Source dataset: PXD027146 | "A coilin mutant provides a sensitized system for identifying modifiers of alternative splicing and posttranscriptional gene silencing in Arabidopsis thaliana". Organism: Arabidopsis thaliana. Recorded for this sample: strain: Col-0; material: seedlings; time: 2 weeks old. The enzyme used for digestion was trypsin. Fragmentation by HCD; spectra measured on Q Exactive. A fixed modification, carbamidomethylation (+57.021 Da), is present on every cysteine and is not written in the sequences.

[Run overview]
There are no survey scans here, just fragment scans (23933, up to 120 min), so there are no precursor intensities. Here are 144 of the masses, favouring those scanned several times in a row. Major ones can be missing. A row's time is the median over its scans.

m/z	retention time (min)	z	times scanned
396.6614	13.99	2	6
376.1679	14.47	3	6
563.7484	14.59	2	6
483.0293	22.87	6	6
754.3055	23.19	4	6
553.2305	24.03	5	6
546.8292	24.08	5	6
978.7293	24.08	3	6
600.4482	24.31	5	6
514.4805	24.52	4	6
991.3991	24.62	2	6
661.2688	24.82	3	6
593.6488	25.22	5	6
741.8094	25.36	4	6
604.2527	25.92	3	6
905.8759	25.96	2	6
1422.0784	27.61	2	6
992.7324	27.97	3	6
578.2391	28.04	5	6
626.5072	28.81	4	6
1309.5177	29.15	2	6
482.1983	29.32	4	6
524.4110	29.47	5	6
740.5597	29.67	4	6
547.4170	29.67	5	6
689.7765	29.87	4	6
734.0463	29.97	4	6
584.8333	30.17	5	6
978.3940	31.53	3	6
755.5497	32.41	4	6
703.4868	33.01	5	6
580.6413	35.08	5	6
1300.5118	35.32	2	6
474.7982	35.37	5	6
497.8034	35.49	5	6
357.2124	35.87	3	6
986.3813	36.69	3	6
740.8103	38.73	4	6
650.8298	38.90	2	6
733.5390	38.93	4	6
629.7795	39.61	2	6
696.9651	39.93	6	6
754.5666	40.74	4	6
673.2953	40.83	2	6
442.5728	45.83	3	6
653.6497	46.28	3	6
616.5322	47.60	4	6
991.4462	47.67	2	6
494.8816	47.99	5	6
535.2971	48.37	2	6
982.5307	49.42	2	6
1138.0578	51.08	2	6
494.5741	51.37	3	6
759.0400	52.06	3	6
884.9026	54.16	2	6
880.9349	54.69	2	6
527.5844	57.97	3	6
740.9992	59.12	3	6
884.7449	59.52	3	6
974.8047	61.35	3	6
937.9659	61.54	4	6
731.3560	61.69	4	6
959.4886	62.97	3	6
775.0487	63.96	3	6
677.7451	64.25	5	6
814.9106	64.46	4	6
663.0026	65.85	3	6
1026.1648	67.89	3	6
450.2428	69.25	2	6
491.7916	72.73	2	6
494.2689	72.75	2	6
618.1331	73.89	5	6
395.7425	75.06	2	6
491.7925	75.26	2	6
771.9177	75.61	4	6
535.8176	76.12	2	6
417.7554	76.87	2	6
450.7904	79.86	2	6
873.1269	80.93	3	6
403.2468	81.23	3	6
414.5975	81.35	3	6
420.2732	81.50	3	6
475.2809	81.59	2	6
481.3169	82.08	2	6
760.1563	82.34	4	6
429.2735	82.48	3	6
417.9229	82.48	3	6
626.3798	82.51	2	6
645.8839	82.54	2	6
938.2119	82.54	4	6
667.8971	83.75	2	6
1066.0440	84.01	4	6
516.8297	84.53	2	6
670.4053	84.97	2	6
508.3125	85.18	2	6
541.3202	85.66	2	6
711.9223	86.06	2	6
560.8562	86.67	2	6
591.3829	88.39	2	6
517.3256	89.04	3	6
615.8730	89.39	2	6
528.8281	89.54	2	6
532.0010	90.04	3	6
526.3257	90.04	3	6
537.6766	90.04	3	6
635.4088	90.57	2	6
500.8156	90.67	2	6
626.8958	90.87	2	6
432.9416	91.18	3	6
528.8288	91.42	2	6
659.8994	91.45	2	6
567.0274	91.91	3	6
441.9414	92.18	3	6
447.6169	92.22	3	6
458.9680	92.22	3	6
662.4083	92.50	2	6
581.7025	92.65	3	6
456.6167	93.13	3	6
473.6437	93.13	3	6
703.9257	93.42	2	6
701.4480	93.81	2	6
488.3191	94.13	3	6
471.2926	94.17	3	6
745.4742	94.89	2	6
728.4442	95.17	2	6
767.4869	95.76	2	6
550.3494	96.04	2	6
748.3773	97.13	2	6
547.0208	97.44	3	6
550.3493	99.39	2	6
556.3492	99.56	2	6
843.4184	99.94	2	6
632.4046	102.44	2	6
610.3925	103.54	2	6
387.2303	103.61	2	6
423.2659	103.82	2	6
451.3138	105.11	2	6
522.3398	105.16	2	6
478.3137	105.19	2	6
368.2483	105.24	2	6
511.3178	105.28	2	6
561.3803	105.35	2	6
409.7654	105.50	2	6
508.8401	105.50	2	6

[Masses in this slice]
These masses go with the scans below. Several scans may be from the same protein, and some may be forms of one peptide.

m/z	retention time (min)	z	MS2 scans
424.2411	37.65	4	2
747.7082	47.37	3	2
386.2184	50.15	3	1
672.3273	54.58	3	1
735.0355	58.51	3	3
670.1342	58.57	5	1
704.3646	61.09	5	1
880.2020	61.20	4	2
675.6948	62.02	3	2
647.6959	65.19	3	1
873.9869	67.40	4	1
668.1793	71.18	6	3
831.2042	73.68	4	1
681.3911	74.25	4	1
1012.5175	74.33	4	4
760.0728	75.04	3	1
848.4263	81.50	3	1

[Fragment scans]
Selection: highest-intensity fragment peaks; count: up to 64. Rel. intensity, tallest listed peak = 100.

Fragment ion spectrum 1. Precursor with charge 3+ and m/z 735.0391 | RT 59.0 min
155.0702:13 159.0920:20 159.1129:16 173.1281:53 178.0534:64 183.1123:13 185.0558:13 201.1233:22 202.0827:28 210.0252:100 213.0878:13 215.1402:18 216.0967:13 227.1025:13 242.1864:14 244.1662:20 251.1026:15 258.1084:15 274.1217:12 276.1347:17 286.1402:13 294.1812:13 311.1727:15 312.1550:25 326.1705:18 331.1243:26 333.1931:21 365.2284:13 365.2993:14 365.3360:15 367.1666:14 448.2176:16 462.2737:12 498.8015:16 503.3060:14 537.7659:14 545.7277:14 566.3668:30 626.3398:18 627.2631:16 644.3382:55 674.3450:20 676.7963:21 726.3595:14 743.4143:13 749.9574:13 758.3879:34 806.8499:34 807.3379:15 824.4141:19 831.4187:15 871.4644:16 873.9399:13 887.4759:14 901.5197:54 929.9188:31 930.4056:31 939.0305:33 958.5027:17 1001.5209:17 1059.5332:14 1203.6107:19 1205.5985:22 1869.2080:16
Identified fragments:
- 644.3382: y5
- 758.3879: y6
- 202.0827: b2
- 331.1243: b3
- 312.1550: PVD internal
- 333.1931: y2
- 159.0920: imm. W
- 626.3398: y5-H2O
- 1001.5209: y17^2
- 958.5027: y8
- 871.4644: y7
- 448.2176: y3
- 311.1727: NPV internal
- 831.4187: b7
- 887.4759: y15^2
- 1059.5332: y9
- 185.0558: b2-NH3
- 216.0967: y3-NH3^2
Best hit: SNEVCLKLEATSLNPVDWK (99%)
Source protein: Chloroplast envelope quinone oxidoreductase homolog (CEQORH, Q9SV68)

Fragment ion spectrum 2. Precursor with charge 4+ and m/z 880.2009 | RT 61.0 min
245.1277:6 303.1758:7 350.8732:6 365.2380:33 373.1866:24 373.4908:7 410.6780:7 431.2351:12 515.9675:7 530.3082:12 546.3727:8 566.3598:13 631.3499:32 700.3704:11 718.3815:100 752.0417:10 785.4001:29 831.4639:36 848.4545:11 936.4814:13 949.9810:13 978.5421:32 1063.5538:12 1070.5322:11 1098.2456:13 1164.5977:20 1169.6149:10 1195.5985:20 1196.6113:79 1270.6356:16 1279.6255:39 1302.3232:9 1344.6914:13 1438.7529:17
Identified fragments:
- 718.3815: y6
- 1279.6255: y11
- 831.4639: y7
- 978.5421: y8
- 631.3499: y5
- 785.4001: b21^3
- 1164.5977: y10
- 1270.6356: b23^2
- 530.3082: y4
- 431.2351: y3
- 1063.5538: b19^2
- 700.3704: y6-H2O
- 1169.6149: b11
- 303.1758: y2
Best hit: VQTSSGEKPVRELVKDDAWLDGEFISTVQQR (90%)
Source protein: Malate dehydrogenase 1, cytoplasmic (MDH1, P93819)

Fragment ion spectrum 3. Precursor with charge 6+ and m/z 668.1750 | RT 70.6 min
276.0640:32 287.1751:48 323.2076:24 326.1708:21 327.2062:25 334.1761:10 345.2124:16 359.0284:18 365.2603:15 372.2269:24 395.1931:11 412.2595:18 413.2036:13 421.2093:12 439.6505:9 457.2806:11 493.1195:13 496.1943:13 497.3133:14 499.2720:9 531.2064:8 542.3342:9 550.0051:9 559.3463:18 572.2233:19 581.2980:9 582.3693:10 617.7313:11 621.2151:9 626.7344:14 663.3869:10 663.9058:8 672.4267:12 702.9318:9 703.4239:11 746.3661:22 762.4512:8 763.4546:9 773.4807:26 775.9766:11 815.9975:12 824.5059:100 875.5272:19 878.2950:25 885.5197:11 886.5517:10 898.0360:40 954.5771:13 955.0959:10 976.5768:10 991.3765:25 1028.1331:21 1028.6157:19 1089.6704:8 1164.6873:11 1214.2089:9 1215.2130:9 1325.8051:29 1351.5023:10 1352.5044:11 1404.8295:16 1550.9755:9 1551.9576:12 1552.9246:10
Identified fragments:
- 824.5059: y15^2
- 898.0360: y16^2
- 276.0640: b2
- 1325.8051: y12
- 773.4807: y7
- 878.2950: b7
- 991.3765: b8
- 327.2062: y3-H2O
- 323.2076: PPK internal
- 1028.1331: y18^2
- 326.1708: VPE internal
- 559.3463: y5
- 345.2124: y3
- 626.7344: b10^2
- 493.1195: b4
- 496.1943: b8^2
- 413.2036: PEVS internal
- 954.5771: y17^2
- 815.9975: y15-NH3^2
- 672.4267: y6
- 421.2093: SSVF internal
- 617.7313: b10-H2O^2
- 775.9766: y14^2
- 1352.5044: b11 13C
- 1164.6873: y21^2
- 1351.5023: b11
- 886.5517: y8
- 334.1761: SVF internal
- 439.6505: b7^2
- 499.2720: KPCI internal
- 621.2151: b5
- 550.0051: y15^3
- 1550.9755: y14
- 1214.2089: y22^2
- 531.2064: PCIC internal
Best hit: DCGCKPCICTVPEVSSVFIFPPKPKDVLTITLTPK (90%)

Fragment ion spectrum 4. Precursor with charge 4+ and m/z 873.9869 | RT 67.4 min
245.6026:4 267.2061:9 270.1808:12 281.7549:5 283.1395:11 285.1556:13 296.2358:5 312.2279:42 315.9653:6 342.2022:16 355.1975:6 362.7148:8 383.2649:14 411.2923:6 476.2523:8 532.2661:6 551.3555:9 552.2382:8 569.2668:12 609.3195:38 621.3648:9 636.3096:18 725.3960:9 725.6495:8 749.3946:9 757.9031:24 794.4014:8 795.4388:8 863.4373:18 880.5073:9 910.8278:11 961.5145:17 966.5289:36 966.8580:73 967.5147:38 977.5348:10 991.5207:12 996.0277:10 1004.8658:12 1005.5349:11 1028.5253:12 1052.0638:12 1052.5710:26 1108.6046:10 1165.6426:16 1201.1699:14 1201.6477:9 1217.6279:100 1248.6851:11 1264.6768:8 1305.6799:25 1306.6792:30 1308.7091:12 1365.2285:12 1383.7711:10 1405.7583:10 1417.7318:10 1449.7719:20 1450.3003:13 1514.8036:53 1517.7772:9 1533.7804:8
Identified fragments:
- 1217.6279: y10
- 966.8580: y26^3 13C
- 1514.8036: y13
- 312.2279: b3
- 609.3195: y10^2
- 966.5289: y26^3
- 1052.5710: y18^2 13C
- 757.9031: y13^2
- 863.4373: y7
- 636.3096: y5
- 383.2649: LVVA internal
- 285.1556: VAN internal
- 1365.2285: y24^2
- 569.2668: PANTNA internal
- 1052.0638: y18^2
- 991.5207: y8
- 270.1808: VVA internal
- 283.1395: ANP internal
- 1248.6851: y22-H2O^2
- 1108.6046: y19^2
- 1417.7318: y12
- 749.3946: y6
- 476.2523: KEFA internal
- 355.1975: PEK internal
- 411.2923: b4
Best hit: VLVVANPANTNALILKEFAPSIPEKNISCLTR (90%)
Source protein: Malate dehydrogenase 1, cytoplasmic (MDH1, P93819)

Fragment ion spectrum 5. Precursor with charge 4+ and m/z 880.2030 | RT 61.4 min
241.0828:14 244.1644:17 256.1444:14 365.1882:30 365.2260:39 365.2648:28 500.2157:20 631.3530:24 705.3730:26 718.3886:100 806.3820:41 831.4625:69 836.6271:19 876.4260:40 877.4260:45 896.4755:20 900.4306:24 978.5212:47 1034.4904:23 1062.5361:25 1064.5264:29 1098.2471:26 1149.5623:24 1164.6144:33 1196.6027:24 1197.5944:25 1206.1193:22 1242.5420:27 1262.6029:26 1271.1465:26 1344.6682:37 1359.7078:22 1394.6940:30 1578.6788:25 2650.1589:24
Same precursor as scan 2 and at about the same time. Recurring here: that scan's y5, y6, y7, y8 and y10.
Identified fragments:
- 718.3886: y6
- 831.4625: y7
- 978.5212: y8
- 1164.6144: y10
- 1262.6029: y11-NH3
- 1197.5944: b22-NH3^2
- 631.3530: y5
- 1206.1193: b22^2
Best hit: VQTSSGEKPVRELVKDDAWLDGEFISTVQQR (60%)
Source protein: Malate dehydrogenase 1, cytoplasmic (MDH1, P93819), if the peptide is right

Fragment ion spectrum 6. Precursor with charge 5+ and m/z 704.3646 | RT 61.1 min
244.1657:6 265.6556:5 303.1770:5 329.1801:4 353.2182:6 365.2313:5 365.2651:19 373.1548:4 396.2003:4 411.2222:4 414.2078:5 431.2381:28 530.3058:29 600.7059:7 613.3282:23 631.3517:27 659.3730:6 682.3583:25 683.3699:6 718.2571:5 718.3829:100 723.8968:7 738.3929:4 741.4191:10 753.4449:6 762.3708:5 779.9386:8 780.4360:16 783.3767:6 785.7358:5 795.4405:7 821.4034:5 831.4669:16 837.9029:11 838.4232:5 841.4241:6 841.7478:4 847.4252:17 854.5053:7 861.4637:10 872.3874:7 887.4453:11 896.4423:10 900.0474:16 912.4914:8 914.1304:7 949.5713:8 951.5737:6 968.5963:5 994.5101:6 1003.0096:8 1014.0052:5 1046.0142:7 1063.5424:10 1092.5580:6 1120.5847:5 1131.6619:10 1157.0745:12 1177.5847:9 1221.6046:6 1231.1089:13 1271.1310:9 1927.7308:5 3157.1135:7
Same neutral mass as scan 2, in a different charge state and at about the same time. Shared peaks include that scan's b19^2, y2, y3, y4, y5, y6 and y7.
Identified fragments:
- 718.3829: y6
- 530.3058: y4
- 431.2381: y3
- 631.3517: y5
- 847.4252: b23^3
- 831.4669: y7
- 1063.5424: b19^2
- 896.4423: b24^3
- 1177.5847: b21^2
- 303.1770: y2
- 265.6556: y4^2
- 414.2078: y3-NH3
- 329.1801: b3
Best hit: VQTSSGEKPVRELVKDDAWLDGEFISTVQQR (90%)
Source protein: Malate dehydrogenase 1, cytoplasmic (MDH1, P93819)

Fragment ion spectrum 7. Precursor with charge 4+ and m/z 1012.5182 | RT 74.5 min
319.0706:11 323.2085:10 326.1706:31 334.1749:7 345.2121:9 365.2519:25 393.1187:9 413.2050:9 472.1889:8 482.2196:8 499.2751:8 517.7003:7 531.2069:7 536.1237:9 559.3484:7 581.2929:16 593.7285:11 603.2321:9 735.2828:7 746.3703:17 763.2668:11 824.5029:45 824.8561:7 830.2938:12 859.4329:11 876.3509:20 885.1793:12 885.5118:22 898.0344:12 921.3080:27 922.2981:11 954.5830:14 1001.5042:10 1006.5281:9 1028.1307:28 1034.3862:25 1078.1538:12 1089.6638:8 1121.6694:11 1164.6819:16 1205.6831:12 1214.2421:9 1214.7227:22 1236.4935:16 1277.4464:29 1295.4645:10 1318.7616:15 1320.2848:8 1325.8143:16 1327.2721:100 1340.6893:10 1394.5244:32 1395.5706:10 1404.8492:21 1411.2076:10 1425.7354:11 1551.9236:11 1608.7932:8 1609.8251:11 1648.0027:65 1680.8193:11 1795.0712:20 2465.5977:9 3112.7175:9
Identified fragments:
- 1327.2721: y24^2
- 1648.0027: y15
- 824.5029: y15^2
- 1394.5244: b11
- 326.1706: VPE internal
- 1277.4464: b10-H2O
- 1028.1307: y18^2
- 921.3080: b7
- 1034.3862: b8
- 885.5118: y24^3 13C
- 1795.0712: y16
- 1164.6819: y21^2
- 1325.8143: y12
- 1318.7616: y24-NH3^2
- 954.5830: y17^2
- 898.0344: y16^2
- 885.1793: y24^3
- 1205.6831: y22-NH3^2
- 319.0706: b2
- 1295.4645: b10
- 323.2085: PPK internal
- 413.2050: PEVS internal
- 536.1237: b4
- 345.2121: y3
- 517.7003: b8^2
- 334.1749: SVF internal
- 531.2069: PCIC internal
- 559.3484: y5
Best hit: [Carbamyl]-DCGCKPCICTVPEVSSVFIFPPKPKDVLTITLTPK (30%)

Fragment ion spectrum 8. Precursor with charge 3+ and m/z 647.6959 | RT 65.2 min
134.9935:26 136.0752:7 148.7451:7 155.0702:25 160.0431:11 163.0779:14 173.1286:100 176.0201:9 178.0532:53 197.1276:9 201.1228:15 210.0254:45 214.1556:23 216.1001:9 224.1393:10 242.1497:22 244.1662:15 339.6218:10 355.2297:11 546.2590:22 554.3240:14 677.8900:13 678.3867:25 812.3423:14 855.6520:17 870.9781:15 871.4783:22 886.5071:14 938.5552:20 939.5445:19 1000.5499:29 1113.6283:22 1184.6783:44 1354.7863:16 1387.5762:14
Identified fragments:
- 173.1286: a2
- 1184.6783: y10
- 1000.5499: y8
- 546.2590: y4
- 242.1497: GLA internal
- 871.4783: y16^2 13C
- 1113.6283: y9
- 1354.7863: y12
- 870.9781: y16^2
- 201.1228: b2
- 886.5071: y7
- 677.8900: y12^2
- 355.2297: GLAL internal
Best hit: SIGSIEGLALNLVKDQQR (90%)
Source protein: OVARIAN TUMOR DOMAIN-containing deubiquitinating enzyme 2 (OTU2, Q9LPT6)

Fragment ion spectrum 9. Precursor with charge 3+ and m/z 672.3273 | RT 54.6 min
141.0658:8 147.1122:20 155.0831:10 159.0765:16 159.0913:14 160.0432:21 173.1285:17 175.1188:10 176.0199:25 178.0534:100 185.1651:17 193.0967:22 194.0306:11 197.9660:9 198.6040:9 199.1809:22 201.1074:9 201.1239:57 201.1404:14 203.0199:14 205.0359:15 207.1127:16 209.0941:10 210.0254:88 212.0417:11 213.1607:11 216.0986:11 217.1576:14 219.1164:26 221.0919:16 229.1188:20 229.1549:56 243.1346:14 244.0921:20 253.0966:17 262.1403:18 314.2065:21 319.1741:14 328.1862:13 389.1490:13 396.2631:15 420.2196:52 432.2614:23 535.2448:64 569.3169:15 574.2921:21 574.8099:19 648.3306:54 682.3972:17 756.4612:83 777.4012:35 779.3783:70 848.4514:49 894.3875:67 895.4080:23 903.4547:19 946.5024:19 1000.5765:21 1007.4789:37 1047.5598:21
Identified fragments:
- 779.3783: y7
- 894.3875: y8
- 535.2448: y5
- 648.3306: y6
- 420.2196: y4
- 848.4514: b8
- 1007.4789: y9
- 777.4012: b7
- 193.0967: a2
- 221.0919: b2
- 319.1741: y3
- 389.1490: CLD internal
- 175.1188: y1
Best hit: YGVKTDIACLDMLDTGSR (90%)
Source protein: hypothetical protein (AXX17_At3g48390, A0A384LEC5)

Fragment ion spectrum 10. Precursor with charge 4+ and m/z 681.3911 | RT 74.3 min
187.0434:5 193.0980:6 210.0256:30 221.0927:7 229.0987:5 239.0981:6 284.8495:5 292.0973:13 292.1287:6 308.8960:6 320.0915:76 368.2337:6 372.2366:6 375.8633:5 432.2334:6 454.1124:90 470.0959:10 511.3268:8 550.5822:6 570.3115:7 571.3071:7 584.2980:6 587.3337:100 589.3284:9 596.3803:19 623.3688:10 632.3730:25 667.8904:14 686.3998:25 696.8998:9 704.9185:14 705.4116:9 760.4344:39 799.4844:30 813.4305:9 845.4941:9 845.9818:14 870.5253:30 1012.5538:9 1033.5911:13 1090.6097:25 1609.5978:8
Identified fragments:
- 587.3337: y5
- 760.4344: b15^2
- 799.4844: y7
- 870.5253: y8
- 686.3998: y6
- 1090.6097: y10
- 632.3730: b12^2
- 667.8904: b13^2
- 1033.5911: y9
- 623.3688: b12-H2O^2
- 845.4941: b17^2
- 705.4116: b6-H2O
- 570.3115: y5-NH3
- 221.0927: GY internal
- 193.0980: GY-CO internal
- 292.1287: GYA internal
- 229.0987: PM internal
Best hit: [Acetyl]-AKEPVRVLVTGAAGQIGYALVPMIAR (90%)
Source protein: Malate dehydrogenase 1, cytoplasmic (MDH1, P93819) (or a close relative)

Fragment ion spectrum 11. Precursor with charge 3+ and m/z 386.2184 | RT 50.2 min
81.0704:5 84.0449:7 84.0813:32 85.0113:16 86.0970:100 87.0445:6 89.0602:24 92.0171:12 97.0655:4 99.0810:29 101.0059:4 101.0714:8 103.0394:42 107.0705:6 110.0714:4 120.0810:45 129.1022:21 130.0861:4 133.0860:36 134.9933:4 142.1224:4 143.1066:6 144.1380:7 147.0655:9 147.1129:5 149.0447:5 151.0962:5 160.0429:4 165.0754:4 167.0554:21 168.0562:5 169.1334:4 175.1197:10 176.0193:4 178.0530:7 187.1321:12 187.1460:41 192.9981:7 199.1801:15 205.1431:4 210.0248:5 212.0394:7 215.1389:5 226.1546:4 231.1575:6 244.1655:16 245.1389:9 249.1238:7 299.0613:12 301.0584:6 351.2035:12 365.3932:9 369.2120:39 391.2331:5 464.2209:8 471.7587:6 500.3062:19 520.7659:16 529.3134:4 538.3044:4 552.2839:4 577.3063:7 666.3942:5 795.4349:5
Identified fragments:
- 86.0970: imm. L/I
- 120.0810: imm. F
- 187.1460: a2
- 84.0813: imm. K-NH3
- 129.1022: y1-H2O
- 244.1655: y2
- 84.0449: imm. E-H2O
- 471.7587: y7^2
- 215.1389: b2
- 666.3942: y5
- 391.2331: y3
- 147.1129: y1
- 795.4349: y6
- 130.0861: y1-NH3
- 538.3044: y4
- 226.1546: y2-H2O
- 552.2839: FEKF internal
Best hit: TIFEKFFPK (99%)
Source protein: Asparagine synthetase [glutamine-hydrolyzing] 2 (ASN2, Q9LV77) (or a close relative)

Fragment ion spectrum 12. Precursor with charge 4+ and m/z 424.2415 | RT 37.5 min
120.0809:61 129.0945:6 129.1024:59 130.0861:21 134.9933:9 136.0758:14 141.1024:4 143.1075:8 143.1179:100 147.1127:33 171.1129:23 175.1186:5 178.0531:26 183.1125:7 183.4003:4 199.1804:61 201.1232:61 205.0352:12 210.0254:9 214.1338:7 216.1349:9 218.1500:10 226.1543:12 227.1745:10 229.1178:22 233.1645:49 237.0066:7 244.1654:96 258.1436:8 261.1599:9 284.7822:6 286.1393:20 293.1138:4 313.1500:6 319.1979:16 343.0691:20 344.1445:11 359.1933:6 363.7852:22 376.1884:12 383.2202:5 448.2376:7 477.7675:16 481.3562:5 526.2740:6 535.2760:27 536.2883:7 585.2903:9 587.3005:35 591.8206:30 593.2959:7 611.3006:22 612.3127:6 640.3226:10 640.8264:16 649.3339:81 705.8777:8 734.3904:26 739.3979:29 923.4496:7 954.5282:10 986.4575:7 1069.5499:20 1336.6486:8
Identified fragments:
- 143.1179: IG-CO internal
- 649.3339: y11^2
- 201.1232: y2-NH3
- 199.1804: a2
- 129.1024: y1-H2O
- 147.1127: y1
- 591.8206: y10^2
- 739.3979: y6
- 535.2760: y9^2
- 734.3904: y13^2
- 171.1129: IG internal
- 611.3006: y5
- 229.1178: ID internal
- 130.0861: y1-NH3
- 286.1393: GID internal
- 1069.5499: y9
- 477.7675: y8^2
- 319.1979: y3
- 640.8264: y11-NH3^2
- 136.0758: imm. Y
- 344.1445: DID internal
- 218.1500: y2
- 954.5282: y8
- 640.3226: y11-H2O^2
- 227.1745: b2
- 216.1349: SK internal
- 705.8777: y12^2
- 448.2376: y4
- 593.2959: y5-H2O
- 526.2740: y9-H2O^2
- 293.1138: YE internal
Best hit: IIGIDIDSKKYETAK (99%)
Source protein: Alcohol dehydrogenase class-3 (ADH2, Q96533)

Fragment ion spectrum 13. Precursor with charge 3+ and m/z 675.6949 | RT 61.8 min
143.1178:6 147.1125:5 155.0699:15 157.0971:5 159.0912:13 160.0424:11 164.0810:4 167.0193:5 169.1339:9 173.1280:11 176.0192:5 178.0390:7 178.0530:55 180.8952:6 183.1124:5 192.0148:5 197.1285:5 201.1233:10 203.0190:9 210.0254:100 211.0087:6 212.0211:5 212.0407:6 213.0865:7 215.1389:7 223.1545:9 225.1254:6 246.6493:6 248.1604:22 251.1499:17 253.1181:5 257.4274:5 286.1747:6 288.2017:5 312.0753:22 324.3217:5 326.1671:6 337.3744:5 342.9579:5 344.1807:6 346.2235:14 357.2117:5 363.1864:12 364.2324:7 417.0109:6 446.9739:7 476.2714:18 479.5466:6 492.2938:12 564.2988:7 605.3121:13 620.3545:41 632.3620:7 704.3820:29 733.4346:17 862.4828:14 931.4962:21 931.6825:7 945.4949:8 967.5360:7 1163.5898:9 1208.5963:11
Identified fragments:
- 620.3545: b5
- 704.3820: y6
- 248.1604: y2
- 476.2714: y4
- 251.1499: b2
- 733.4346: b6
- 862.4828: b7
- 346.2235: b3-H2O
- 605.3121: y5
- 492.2938: b4
- 363.1864: y3
- 1208.5963: b10
- 223.1545: a2
- 1163.5898: y10
- 364.2324: b3
- 246.6493: b4^2
- 344.1807: y6-NH3^2
- 147.1125: y1
Best hit: HILQQLETMNIVELDTK (99%)
Source protein: Small ribosomal subunit protein eS19z (RPS19A, Q9SGA6)

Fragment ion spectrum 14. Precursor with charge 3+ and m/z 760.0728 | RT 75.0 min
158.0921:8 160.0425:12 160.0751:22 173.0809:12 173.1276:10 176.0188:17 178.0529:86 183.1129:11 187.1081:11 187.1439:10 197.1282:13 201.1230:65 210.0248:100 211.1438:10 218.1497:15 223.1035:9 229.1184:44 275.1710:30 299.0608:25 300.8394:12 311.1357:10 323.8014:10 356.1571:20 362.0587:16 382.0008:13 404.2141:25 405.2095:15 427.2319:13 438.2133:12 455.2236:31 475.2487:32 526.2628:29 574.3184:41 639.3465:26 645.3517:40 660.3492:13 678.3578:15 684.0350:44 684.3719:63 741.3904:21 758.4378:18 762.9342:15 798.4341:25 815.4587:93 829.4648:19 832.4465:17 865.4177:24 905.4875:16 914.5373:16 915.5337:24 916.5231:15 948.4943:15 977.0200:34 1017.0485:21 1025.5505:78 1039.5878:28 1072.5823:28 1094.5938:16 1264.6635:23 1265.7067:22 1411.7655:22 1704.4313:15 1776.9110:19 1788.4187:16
Identified fragments: no assignments
Best hit: no reliable match

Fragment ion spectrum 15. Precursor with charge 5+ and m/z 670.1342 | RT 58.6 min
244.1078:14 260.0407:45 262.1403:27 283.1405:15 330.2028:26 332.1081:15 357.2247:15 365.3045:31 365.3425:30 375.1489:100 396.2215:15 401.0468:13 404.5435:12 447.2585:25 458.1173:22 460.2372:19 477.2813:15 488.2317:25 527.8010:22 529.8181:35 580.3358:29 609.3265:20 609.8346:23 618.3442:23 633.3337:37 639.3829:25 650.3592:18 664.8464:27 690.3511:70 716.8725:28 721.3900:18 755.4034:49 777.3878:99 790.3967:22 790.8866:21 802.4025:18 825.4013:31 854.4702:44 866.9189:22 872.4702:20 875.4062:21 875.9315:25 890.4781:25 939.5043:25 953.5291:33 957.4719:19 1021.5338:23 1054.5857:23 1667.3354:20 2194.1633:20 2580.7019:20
Identified fragments:
- 755.4034: y7
- 854.4702: y8
- 633.3337: b6
- 716.8725: y13^2
- 664.8464: y12-NH3^2
- 1054.5857: y10
- 618.3442: y6
- 527.8010: y10^2
- 609.3265: y11^2
Best hit: FSVNGKPIYHFMGTSTFSQYTVVHDVSVAK (90%)
Source protein: Alcohol dehydrogenase class-3 (ADH2, Q96533)

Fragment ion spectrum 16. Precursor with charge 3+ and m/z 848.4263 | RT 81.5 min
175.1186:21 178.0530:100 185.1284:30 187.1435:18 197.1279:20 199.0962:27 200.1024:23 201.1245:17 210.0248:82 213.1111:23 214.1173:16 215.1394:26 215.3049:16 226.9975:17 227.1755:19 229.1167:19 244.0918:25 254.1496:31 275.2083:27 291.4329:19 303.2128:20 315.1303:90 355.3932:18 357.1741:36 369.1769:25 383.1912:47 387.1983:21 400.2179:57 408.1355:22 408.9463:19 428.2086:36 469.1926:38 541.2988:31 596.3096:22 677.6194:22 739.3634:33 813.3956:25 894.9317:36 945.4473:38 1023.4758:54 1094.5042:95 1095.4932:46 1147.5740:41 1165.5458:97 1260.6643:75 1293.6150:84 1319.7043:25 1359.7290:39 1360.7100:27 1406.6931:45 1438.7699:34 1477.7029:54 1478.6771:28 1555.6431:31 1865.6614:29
Identified fragments: no assignments
Best hit: not identified

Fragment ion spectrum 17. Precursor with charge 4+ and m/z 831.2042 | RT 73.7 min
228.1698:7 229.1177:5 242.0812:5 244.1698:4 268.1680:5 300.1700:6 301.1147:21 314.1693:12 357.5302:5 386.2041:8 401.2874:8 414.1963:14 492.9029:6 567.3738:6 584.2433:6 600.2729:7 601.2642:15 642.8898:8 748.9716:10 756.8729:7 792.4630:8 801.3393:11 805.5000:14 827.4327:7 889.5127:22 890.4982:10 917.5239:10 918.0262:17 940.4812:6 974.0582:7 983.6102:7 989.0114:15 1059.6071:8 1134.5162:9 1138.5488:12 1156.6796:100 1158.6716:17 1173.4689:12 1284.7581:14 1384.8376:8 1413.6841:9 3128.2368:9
Identified fragments:
- 1156.6796: y10
- 889.5127: y7
- 805.5000: y14^2
- 1284.7581: y11
- 1138.5488: b10-H2O
- 314.1693: b3
- 748.9716: y13^2
- 401.2874: y3
- 792.4630: y6
- 1059.6071: y9
- 642.8898: y11^2
- 228.1698: VK internal
- 229.1177: DI internal
- 268.1680: PGL internal
Best hit: EALIEAREDEAEGADILLVKPGLPYLDIIR (90%)
Source protein: Delta-aminolevulinic acid dehydratase 1, chloroplastic (HEMB1, Q9SFH9)

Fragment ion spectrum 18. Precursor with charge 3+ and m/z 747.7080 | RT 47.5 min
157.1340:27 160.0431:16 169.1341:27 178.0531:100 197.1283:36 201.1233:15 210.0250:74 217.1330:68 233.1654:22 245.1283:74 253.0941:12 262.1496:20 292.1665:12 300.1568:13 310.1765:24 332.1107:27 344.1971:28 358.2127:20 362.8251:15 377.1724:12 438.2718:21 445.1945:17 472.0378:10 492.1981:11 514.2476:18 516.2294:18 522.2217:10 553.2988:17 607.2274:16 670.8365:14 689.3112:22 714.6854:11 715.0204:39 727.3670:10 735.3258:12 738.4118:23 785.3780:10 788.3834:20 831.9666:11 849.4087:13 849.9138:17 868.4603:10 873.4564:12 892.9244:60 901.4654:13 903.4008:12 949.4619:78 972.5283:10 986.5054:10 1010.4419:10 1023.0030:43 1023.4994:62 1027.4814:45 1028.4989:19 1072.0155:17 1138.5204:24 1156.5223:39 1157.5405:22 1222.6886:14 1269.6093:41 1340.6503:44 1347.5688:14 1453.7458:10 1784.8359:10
Identified fragments:
- 949.4619: y16^2
- 245.1283: PF internal
- 217.1330: PF-CO internal
- 1023.4994: y17^2 13C
- 892.9244: y15^2
- 1027.4814: y8
- 1340.6503: y11
- 1023.0030: y17^2
- 1269.6093: y10
- 1156.5223: y9
- 197.1283: b2
- 344.1971: b3
- 332.1107: SED internal
- 169.1341: a2
- 1138.5204: y9-H2O
- 310.1765: y2
- 738.4118: y6
- 689.3112: PFISED internal
- 438.2718: y3
- 358.2127: PFI internal
- 788.3834: b7
- 514.2476: y8^2
- 445.1945: ISED internal
- 849.9138: y14^2 13C
- 553.2988: y4
- 201.1233: IS internal
- 670.8365: y11^2
- 901.4654: b8
- 849.4087: y14^2
- 300.1568: DIA internal
- 292.1665: y2-H2O
- 714.6854: y18^3
- 1453.7458: y12
- 1784.8359: y15
- 727.3670: y12^2
Best hit: VPFISEDIALECEGKDKYK (99%)
Source protein: Photosystem I reaction center subunit N, chloroplastic (PSAN, P49107)

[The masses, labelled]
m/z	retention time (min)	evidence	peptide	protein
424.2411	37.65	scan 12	IIGIDIDSKKYETAK	ADH2
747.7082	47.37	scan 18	VPFISEDIALECEGKDKYK	PSAN
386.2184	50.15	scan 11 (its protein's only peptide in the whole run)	TIFEKFFPK	ASN2 (or a close relative) (rests on one peptide)
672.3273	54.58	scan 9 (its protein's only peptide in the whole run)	YGVKTDIACLDMLDTGSR	hypothetical protein (A0A384LEC5) (rests on one peptide)
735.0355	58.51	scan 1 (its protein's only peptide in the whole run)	SNEVCLKLEATSLNPVDWK	CEQORH (rests on one peptide)
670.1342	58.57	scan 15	FSVNGKPIYHFMGTSTFSQYTVVHDVSVAK	ADH2
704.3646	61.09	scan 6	VQTSSGEKPVRELVKDDAWLDGEFISTVQQR	MDH1
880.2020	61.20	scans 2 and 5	VQTSSGEKPVRELVKDDAWLDGEFISTVQQR	MDH1
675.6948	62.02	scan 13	HILQQLETMNIVELDTK	RPS19A
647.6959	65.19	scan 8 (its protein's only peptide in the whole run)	SIGSIEGLALNLVKDQQR	OTU2 (rests on one peptide)
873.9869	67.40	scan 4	VLVVANPANTNALILKEFAPSIPEKNISCLTR	MDH1
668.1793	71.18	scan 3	DCGCKPCICTVPEVSSVFIFPPKPKDVLTITLTPK	-
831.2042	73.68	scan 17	EALIEAREDEAEGADILLVKPGLPYLDIIR	HEMB1
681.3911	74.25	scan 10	[Acetyl]-AKEPVRVLVTGAAGQIGYALVPMIAR	MDH1 (or a close relative)
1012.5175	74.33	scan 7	[Carbamyl]-DCGCKPCICTVPEVSSVFIFPPKPKDVLTITLTPK (only a guess)	-
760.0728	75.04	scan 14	unknown	-
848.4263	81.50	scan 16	unknown	-

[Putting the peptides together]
- Scans 2, 4, 6 and 10: 3 peptides of Malate dehydrogenase 1, cytoplasmic (MDH1, P93819). These scans cover residues 2-27, 127-158 and 201-231 of its 332 residues. 1 of the peptides could also come from a close relative. Scan 5 may belong here too.
- Scans 12 and 15: 2 peptides of Alcohol dehydrogenase class-3 (ADH2, Q96533). These scans cover residues 133-162 and 222-236 of its 379 residues.